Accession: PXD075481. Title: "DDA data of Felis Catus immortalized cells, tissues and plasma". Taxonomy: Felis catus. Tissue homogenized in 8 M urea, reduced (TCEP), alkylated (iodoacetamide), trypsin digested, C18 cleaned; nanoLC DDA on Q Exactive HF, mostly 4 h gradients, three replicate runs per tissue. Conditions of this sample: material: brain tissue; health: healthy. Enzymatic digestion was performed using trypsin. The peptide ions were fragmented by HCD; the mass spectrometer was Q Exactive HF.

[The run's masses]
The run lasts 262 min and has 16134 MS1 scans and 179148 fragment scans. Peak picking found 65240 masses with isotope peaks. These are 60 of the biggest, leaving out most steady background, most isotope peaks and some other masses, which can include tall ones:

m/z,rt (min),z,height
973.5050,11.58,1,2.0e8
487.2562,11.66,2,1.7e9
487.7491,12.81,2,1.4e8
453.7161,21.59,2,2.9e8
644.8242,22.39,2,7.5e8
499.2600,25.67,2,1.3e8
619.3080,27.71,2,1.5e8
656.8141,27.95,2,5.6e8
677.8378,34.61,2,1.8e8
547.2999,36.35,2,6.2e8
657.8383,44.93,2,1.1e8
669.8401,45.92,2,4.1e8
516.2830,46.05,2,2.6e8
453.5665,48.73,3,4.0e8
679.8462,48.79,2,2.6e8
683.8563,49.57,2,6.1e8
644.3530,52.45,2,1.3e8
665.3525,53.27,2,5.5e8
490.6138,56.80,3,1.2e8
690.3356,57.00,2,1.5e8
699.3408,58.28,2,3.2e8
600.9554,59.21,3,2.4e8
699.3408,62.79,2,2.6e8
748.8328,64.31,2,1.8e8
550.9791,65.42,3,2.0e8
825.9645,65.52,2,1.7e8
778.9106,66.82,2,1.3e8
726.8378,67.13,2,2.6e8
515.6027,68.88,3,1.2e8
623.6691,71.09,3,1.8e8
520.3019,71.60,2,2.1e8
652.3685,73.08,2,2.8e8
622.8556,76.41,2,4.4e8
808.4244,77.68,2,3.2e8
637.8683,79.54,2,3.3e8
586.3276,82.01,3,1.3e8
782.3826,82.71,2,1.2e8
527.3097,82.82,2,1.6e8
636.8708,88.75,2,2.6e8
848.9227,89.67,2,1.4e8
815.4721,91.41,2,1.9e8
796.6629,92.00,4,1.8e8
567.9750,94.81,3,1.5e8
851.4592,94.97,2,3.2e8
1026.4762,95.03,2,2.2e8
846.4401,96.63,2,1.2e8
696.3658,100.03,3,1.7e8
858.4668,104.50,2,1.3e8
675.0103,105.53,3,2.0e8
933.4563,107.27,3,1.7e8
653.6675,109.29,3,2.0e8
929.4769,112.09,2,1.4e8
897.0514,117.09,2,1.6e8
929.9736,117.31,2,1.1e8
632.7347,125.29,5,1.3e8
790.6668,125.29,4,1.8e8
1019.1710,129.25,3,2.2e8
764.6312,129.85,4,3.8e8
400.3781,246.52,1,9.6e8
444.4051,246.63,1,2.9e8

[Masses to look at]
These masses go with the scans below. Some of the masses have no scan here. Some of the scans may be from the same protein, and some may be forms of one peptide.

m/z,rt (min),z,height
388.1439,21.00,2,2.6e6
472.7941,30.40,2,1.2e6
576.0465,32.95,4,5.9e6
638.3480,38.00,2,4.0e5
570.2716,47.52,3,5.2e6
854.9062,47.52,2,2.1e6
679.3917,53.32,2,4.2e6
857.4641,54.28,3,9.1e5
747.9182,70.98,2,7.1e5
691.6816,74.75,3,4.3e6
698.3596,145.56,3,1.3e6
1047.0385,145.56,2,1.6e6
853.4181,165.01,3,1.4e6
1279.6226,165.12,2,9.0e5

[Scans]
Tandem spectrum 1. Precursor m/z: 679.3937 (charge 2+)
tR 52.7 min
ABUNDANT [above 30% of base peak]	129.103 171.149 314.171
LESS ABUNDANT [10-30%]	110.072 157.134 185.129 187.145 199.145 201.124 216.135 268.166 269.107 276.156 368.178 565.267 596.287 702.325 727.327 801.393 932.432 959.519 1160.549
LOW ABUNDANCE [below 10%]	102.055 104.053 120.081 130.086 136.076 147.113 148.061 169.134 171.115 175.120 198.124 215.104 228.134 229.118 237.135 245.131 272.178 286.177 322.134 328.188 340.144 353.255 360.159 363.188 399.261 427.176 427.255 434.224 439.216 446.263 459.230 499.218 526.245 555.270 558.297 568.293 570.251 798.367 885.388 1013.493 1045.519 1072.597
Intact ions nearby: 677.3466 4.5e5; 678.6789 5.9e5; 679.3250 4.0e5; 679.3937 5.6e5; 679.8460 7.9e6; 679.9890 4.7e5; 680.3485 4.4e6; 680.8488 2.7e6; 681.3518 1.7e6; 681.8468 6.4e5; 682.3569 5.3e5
Matched peaks: y(1) +K (147.113), y(2) +E (276.156), y(4) +GL (446.263), y(10) (959.519), y(11) +L (1072.597), b(2) +LA (185.129), b(3) +T (286.177), b(4) +L (399.261), y(1)-H2O (129.103), y(1)-NH3 (130.086), b(3)-H2O (268.166), a(2) (157.134), immonium E (102.055)
Assignment: LATLGGSQALGLEK [0.90]
Source protein: Guanine deaminase (GDA, A0ABI7ZYE6)

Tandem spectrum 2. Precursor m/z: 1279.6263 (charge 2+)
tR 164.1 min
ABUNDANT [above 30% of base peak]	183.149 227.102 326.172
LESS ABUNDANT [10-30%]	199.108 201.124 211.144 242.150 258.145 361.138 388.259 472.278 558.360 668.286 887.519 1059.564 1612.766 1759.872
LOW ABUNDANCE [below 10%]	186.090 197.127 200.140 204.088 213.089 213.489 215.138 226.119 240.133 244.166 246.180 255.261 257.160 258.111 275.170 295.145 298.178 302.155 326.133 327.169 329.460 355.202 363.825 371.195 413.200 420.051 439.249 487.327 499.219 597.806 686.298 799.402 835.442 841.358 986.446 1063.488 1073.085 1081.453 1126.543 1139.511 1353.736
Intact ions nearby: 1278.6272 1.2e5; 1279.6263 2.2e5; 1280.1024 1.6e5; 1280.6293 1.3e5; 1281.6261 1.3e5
Matched peaks: y(2) +QK (275.170), y(3) +I (388.259), y(4) +V (487.327), y(5) +A (558.360), y(8) +LSE (887.519), y(10) +GD (1059.564), y(15) (1612.766), y(16) +F (1759.872), b(4) (361.138), b(7) +PID (686.298), y(2)-H2O (257.160), y(2)-NH3 (258.145), b(7)-H2O (668.286), int(SPI) (298.178), int(PID) (326.172), int(DSPI) (413.200)
Assignment: ASDSPIDLFSGDFFGDLSEAVIQK [0.90]
Source protein: Guanine deaminase (GDA, A0ABI7ZYE6)

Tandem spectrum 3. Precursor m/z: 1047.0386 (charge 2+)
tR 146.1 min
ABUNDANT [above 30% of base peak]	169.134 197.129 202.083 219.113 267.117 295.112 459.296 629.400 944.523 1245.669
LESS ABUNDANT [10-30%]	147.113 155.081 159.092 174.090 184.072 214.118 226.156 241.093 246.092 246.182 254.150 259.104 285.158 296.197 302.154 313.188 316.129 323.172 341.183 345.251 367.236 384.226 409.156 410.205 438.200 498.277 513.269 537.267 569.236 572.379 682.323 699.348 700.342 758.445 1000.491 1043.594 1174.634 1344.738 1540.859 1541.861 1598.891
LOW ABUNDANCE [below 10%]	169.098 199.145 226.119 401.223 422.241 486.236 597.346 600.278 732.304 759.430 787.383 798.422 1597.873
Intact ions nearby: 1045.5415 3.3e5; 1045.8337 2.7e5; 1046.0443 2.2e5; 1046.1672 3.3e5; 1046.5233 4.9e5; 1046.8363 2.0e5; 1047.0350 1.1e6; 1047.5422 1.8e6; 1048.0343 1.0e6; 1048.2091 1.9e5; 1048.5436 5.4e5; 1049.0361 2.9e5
Matched peaks: y(1) +K (147.113), y(2) +V (246.182), y(3) +V (345.251), y(4) +N (459.296), y(5) +L (572.379), y(6) +G (629.400), y(7) +E (758.445), y(8) +W (944.523), y(9) +V (1043.594), y(10) +M (1174.634), y(11) +A (1245.669), y(12) +V (1344.738), y(14) +PV (1540.859), y(15) +G (1597.873), b(2) +YM (295.112), b(3) +N (409.156), b(7)-NH3 (732.304), a(2) (267.117), int(GP) (155.081), int(PV-CO) (169.134), int(NS-H2O) (184.072), int(PV) (197.129), int(VV) (199.145), int(NS) (202.083), int(NV) (214.118), int(NSG-H2O) (241.093), int(MN) (246.092), int(GPV) (254.150), int(NSG) (259.104), int(GLN) (285.158), int(PVV) (296.197), int(VAM) (302.154), int(NVV) (313.188), int(WE) (316.129), int(SGPV) (341.183), int(PVVA) (367.236), int(GLNV) (384.226), int(VVAM) (401.223), int(WEGL) (486.236), int(PVVAM) (498.277), int(PVVAMV) (597.346), immonium W (159.092), y(14) M+1 (1541.861)
Assignment: YMNSGPVVAMVWEGLNVVK [0.99]
Source protein: Nucleoside diphosphate kinase (NME2, A0ABI7Y4P9)

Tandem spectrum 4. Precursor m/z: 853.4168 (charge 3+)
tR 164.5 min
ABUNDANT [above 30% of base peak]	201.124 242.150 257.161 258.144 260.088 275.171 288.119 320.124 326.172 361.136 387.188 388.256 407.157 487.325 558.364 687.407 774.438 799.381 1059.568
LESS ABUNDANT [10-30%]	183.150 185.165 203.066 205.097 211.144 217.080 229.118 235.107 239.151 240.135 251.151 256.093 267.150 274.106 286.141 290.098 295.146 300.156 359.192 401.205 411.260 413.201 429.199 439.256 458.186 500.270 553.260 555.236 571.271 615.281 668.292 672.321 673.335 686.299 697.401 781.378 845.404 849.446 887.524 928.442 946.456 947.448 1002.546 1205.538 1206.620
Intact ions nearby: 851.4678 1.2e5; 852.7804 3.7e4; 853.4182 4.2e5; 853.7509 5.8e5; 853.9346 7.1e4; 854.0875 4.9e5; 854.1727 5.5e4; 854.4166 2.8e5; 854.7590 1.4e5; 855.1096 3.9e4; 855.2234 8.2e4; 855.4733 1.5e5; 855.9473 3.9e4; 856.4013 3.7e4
The same neutral mass as scan 2, in a different charge state and at about the same time. The peaks in common include that scan's b(4), b(7), y(2), y(3), y(4), y(5), y(8) and y(10).
Matched peaks: y(2) +QK (275.171), y(3) +I (388.256), y(4) +V (487.325), y(5) +A (558.364), y(6) +E (687.407), y(7) +S (774.438), y(8) +L (887.524), y(9) +D (1002.546), y(10) +G (1059.568), y(11) +F (1206.620), b(3) +ASD (274.106), b(4) +S (361.136), b(5) +P (458.186), b(6) +I (571.271), b(7) +D (686.299), b(8) +L (799.381), b(9) +F (946.456), b(12) +SGD (1205.538), y(2)-H2O (257.161), y(2)-NH3 (258.144), b(3)-H2O (256.093), b(6)-H2O (553.260), b(7)-H2O (668.292), b(8)-H2O (781.378), b(9)-H2O (928.442), int(PI-CO) (183.150), int(LS) (201.124), int(SD) (203.066), int(FG) (205.097), int(PI) (211.144), int(SE) (217.080), int(ID) (229.118), int(FS) (235.107), int(IQ) (242.150), int(SGD) (260.088), int(FF-CO) (267.150), int(GDL) (286.141), int(SEA) (288.119), int(SDS) (290.098), int(FF) (295.146), int(EAV) (300.156), int(GDF) (320.124), int(PID) (326.172), int(SEAV) (387.188), int(LSEA) (401.205), int(FSGD) (407.157), int(DSPI) (413.201), int(PIDL) (439.256)
Assignment: ASDSPIDLFSGDFFGDLSEAVIQK [0.99]
Source protein: Guanine deaminase (GDA, A0ABI7ZYE6)

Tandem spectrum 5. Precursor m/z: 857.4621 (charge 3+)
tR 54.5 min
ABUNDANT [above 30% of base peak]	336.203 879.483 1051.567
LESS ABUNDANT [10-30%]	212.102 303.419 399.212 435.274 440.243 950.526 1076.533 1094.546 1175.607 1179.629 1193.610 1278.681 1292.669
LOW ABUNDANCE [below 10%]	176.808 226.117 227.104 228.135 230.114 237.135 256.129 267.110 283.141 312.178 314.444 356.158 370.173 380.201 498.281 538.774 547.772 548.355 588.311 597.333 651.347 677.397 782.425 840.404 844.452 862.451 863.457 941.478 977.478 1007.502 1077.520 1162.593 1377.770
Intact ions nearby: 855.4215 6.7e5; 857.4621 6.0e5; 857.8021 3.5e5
Matched peaks: y(2) +HR (312.178), y(3) +S (399.212), y(4) +V (498.281), y(7) +GQV (782.425), y(8) +P (879.483), y(8)^2 (440.243), y(9) +A (950.526), y(10) +T (1051.567), y(11) +Q (1179.629), y(12) +V (1278.681), y(13) +V (1377.770), b(3) +VVH (336.203), b(4) +V (435.274), b(5) +L (548.355), b(6) +E (677.397), b(8) +GE (863.457), b(10) +SG (1007.502), b(11) +S (1094.546), b(11)^2 (547.772), b(12) +V (1193.610), b(13) +V (1292.669), y(8)-NH3 (862.451), y(11)-NH3 (1162.593), b(11)-H2O (1076.533), b(11)-H2O^2 (538.774), b(12)-H2O (1175.607), b(12)-H2O^2 (588.311), int(QT-H2O) (212.102), int(APG) (226.117), int(VQ) (228.135), int(QT) (230.114), int(VH) (237.135), int(PGQ) (283.141)
Assignment: VVHVLEGESGSVVVQTAPGQVVSHR [0.99]
Source protein: Hyaluronan and proteoglycan link protein 4 (HAPLN4, A0ABI8ASM7)

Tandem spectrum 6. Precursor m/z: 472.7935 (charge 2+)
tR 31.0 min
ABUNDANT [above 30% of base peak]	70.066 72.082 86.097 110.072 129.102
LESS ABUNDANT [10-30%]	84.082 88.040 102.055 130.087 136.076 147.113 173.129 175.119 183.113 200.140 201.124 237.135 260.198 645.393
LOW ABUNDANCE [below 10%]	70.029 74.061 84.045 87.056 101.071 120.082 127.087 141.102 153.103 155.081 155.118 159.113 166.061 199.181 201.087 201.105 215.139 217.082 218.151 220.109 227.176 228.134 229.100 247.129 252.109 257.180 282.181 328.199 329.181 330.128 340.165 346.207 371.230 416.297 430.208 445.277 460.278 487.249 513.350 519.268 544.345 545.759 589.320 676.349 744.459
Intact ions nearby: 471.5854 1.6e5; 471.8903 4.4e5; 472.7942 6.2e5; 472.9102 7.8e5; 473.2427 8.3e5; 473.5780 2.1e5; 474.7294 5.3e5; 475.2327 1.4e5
Matched peaks: y(1) +K (147.113), y(2) +A (218.151), y(3) +Q (346.207), y(4) +V (445.277), y(5) +V (544.345), y(6) +T (645.393), y(7) +V (744.459), b(2) +LS (201.124), y(1)-H2O (129.102), y(1)-NH3 (130.087), y(2)-H2O (200.140), y(3)-H2O (328.199), y(3)-NH3 (329.181), b(2)-H2O (183.113), b(3)-H2O (282.181), a(2) (173.129), immonium V (72.082), immonium T (74.061), immonium Q-NH3 (84.045), immonium K-NH3 (84.082), immonium L/I (86.097), immonium Q (101.071)
Assignment: LSVTVVQAK [0.99]
Source protein: Toll interacting protein (TOLLIP, A0ABI7W756)

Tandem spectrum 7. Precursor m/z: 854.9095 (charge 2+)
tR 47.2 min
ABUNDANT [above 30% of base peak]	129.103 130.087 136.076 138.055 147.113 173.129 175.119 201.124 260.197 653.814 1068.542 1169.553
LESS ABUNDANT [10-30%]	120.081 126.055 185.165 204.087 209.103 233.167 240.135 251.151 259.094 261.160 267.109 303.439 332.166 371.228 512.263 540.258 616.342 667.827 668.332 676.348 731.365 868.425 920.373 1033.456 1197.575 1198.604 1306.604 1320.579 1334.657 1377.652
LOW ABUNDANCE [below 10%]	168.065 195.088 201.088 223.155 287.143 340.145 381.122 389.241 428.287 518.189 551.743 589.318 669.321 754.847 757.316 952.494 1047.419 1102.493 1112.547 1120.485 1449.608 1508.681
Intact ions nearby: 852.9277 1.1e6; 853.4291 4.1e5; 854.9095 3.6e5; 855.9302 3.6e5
Matched peaks: y(1) +K (147.113), y(2) +L (260.197), y(3) +E (389.241), y(5) +AE (589.318), y(6) +S (676.348), y(8) +YL (952.494), y(9) +C[Carbamidomethyl] (1112.547), y(10) +G (1169.553), y(11) +H (1306.604), y(11)^2 (653.814), y(12) +A (1377.652), y(13) +M (1508.681), y(13)^2 (754.847), b(2) +TV (201.124), b(3) +M (332.166), b(5) +AH (540.258), b(7) +GC[Carbamidomethyl] (757.316), b(8) +Y (920.373), b(9) +L (1033.456), b(10) +S (1120.485), b(12) +AE (1320.579), b(13) +E (1449.608), y(1)-H2O (129.103), y(1)-NH3 (130.087), y(3)-H2O (371.228), b(10)-H2O (1102.493), b(10)-H2O^2 (551.743), a(2) (173.129), a(5) (512.263), int(HG) (195.088), int(AE) (201.088), int(AH) (209.103), int(EE) (259.094), int(MAH) (340.145), int(GC[Carbamidomethyl]Y) (381.122), immonium Y (136.076)
Assignment: TVMAHGC[Carbamidomethyl]YLSAEELK [0.99]
Source protein: Guanine deaminase (GDA, A0ABI7ZYE6)

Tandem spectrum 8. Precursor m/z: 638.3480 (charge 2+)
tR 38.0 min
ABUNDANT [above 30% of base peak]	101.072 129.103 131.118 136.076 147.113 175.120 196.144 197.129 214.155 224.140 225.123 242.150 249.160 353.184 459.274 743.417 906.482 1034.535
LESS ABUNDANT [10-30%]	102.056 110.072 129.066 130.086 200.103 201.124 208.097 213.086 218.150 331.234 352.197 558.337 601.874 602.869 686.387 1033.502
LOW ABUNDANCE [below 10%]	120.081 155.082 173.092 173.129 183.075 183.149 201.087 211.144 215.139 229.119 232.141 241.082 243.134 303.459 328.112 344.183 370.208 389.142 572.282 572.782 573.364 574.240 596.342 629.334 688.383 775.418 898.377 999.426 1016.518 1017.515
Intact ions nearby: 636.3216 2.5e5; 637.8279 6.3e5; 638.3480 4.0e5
Matched peaks: y(1) +R (175.120), y(2) +G (232.141), y(5) +GAV (459.274), y(6) +V (558.337), y(8) +GA (686.387), y(9) +G (743.417), y(10) +Y (906.482), y(11) +Q (1034.535), b(2) +QL (242.150), b(3) +Q (370.208), y(11)-NH3 (1017.515), b(2)-H2O (224.140), b(2)-NH3 (225.123), b(3)-H2O (352.197), b(3)-NH3 (353.184), b(5)-H2O (572.282), a(1) (101.072), a(2) (214.155), precursor-H2O^2 (629.334), int(GA) (129.066), immonium Y (136.076)
Assignment: QLQYGGAVGAVGR [0.99]
Source protein: Toll interacting protein (TOLLIP, A0ABI7W756)
Likely co-fragmented peptide: LQEESDLELAK/2 at m/z 637.83, with y(1) (147.113), y(2) (218.150), y(3) (331.234), y(5) (573.364), y(7) (775.418), y(9) (1033.502)

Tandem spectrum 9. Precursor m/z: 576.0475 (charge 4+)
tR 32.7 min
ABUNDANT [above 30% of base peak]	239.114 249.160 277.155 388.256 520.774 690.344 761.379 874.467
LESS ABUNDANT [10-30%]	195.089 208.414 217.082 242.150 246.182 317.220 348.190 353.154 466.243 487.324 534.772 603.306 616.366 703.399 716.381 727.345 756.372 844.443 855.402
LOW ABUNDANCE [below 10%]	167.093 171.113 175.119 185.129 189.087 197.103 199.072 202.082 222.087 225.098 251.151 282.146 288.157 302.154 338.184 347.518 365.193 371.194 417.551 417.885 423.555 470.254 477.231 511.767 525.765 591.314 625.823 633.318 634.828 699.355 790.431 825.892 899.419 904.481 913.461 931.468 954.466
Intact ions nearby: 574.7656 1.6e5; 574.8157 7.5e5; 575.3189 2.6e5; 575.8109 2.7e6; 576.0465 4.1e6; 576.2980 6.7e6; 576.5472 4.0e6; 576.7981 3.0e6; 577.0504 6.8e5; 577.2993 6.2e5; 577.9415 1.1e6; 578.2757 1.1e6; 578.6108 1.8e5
Matched peaks: y(2) +VK (246.182), y(3) +A (317.220), y(4) +A (388.256), y(5) +V (487.324), y(6) +E (616.366), y(7) +S (703.399), y(8) +S (790.431), y(9) +N (904.481), b(2) +TH (239.114), b(3) +N (353.154), b(4) +L (466.243), b(5) +H (603.306), b(5)^2 (302.154), b(6) +I (716.381), b(7) +Q (844.443), b(8) +S (931.468), b(9)^2 +H (534.772), b(10)^2 +I (591.314), b(11)^2 +S (634.828), b(11)^3 (423.555), b(12)^2 +E (699.355), b(13)^2 +N (756.372), b(8)-H2O (913.461), b(9)-H2O^2 (525.765), b(11)-H2O^2 (625.823), b(12)-H2O^2 (690.344), b(16)-NH3^2 (899.419), int(VA) (171.113), int(SE-CO) (189.087), int(SH-CO) (197.103), int(SE-H2O) (199.072), int(NS) (202.082), int(SE) (217.082), int(SH) (225.098), int(IQ) (242.150), int(LH) (251.151), int(SHI) (338.184), int(HNL) (365.193), int(EVAA) (371.194)
Assignment: THNLHIQSHISENSSEVAAVK [0.99]
Source protein: Guanine deaminase (GDA, A0ABI7ZYE6)

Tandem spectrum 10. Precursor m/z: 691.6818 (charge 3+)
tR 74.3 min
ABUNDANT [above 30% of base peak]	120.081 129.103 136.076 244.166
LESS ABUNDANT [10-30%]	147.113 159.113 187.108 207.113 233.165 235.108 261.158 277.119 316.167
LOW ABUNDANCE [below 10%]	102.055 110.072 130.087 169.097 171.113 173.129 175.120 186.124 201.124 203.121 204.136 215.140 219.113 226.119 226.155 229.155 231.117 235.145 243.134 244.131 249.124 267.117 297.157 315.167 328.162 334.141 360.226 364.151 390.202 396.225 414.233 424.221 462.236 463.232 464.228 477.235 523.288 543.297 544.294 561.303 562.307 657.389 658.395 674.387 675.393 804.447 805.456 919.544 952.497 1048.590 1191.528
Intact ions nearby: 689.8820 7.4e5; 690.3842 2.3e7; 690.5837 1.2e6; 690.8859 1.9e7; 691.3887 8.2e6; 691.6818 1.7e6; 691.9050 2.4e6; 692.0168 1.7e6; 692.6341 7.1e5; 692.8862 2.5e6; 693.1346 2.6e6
Matched peaks: y(1) +K (147.113), y(2) +G (204.136), y(4) +VG (360.226), b(2) +FL (261.158), b(3) +Y (424.221), b(4) +V (523.288), y(1)-H2O (129.103), y(1)-NH3 (130.087), y(2)-H2O (186.124), y(2)-NH3 (187.108), y(3)-NH3 (244.131), b(5)-H2O (562.307), a(2) (233.165), a(3) (396.225), int(IE-CO) (215.140), int(IE) (243.134), immonium E (102.055), immonium F (120.081), immonium Y (136.076)
Assignment: FLYVGDDRNIEEVYVGGK [0.90]
Source protein: Guanine deaminase (GDA, A0ABI7ZYE6)

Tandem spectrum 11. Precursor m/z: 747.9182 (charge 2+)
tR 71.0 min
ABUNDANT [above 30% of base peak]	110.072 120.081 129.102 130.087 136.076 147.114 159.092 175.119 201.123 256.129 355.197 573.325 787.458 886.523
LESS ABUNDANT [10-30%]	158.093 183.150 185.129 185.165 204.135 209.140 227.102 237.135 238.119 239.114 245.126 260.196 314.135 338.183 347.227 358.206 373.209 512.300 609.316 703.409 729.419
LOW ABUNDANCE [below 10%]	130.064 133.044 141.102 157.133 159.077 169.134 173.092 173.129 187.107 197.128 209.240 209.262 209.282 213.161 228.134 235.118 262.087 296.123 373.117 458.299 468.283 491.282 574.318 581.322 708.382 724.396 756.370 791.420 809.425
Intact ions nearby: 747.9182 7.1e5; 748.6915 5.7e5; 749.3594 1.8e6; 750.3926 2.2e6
Matched peaks: y(1) +K (147.114), y(2) +L (260.196), y(3) +S (347.227), y(5) +PE (573.325), y(7) +TI (787.458), y(8) +V (886.523), y(9)^2 +H (512.300), b(2) +IA (185.129), b(5) +WTH (609.316), b(6) +V (708.382), b(7) +T (809.425), y(1)-H2O (129.102), y(1)-NH3 (130.087), b(7)-H2O (791.420), a(2) (157.133), a(5) (581.322), int(PES-H2O) (296.123), int(PES) (314.135), int(THV) (338.183), immonium H (110.072), immonium W (159.092)
Assignment: IAWTHVTIPESLK [0.99]
Source protein: Toll interacting protein (TOLLIP, A0ABI7W756)

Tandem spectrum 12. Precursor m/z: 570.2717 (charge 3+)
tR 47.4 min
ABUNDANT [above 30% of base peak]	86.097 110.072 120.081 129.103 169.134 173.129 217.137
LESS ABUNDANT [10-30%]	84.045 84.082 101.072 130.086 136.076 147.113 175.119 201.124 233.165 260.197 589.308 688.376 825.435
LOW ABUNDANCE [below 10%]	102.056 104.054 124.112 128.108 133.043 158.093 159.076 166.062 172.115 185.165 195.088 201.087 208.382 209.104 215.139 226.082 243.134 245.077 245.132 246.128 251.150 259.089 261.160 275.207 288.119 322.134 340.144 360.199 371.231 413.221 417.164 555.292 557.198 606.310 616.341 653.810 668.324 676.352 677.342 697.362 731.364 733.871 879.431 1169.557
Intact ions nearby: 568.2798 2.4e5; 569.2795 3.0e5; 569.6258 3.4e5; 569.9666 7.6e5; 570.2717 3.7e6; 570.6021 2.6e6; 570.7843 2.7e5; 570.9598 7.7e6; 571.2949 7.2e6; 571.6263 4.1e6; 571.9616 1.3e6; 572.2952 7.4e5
The same neutral mass as scan 7, in a different charge state and at about the same time. Shared peaks include that scan's b(2), y(1), y(2), y(6), y(10) and y(11)^2.
Matched peaks: y(1) +K (147.113), y(2) +L (260.197), y(6) (676.352), y(10) (1169.557), y(11)^2 +H (653.810), b(2) +TV (201.124), y(1)-H2O (129.103), y(1)-NH3 (130.086), y(3)-H2O (371.231), a(2) (173.129), int(SA) (159.076), int(HG) (195.088), int(AE) (201.087), int(AH) (209.104), int(EL-CO) (215.139), int(EL) (243.134), int(SAE) (288.119), int(MAH) (340.144), int(SAEE) (417.164), immonium E-H2O (84.045), immonium K-NH3 (84.082), immonium L/I (86.097), immonium E (102.056), immonium M (104.054), immonium H (110.072), immonium C(cam) (133.043), immonium Y (136.076)
Assignment: TVMAHGC[Carbamidomethyl]YLSAEELK [0.99]
Source protein: Guanine deaminase (GDA, A0ABI7ZYE6)

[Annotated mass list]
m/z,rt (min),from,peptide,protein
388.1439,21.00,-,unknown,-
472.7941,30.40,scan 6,LSVTVVQAK,TOLLIP
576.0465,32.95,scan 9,THNLHIQSHISENSSEVAAVK,GDA
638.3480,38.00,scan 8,QLQYGGAVGAVGR,TOLLIP
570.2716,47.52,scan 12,TVMAHGC[Carbamidomethyl]YLSAEELK,GDA
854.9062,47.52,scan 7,TVMAHGC[Carbamidomethyl]YLSAEELK,GDA
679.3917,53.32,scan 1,LATLGGSQALGLEK,GDA
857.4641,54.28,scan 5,VVHVLEGESGSVVVQTAPGQVVSHR,HAPLN4
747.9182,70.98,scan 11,IAWTHVTIPESLK,TOLLIP
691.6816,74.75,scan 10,FLYVGDDRNIEEVYVGGK,GDA
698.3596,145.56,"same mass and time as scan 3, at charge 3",YMNSGPVVAMVWEGLNVVK,NME2
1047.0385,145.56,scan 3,YMNSGPVVAMVWEGLNVVK,NME2
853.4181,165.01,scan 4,ASDSPIDLFSGDFFGDLSEAVIQK,GDA
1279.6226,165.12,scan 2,ASDSPIDLFSGDFFGDLSEAVIQK,GDA

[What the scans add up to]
- Scans 1, 2, 4, 7, 9, 10 and 12: 5 peptides of Guanine deaminase (GDA, A0ABI7ZYE6). These scans cover residues 232-252, 275-289, 371-384 and 404-445 of its 454 residues.
- Scans 6, 8 and 11: 3 peptides of Toll interacting protein (TOLLIP, A0ABI7W756). These scans cover residues 42-63 and 131-143 of its 274 residues.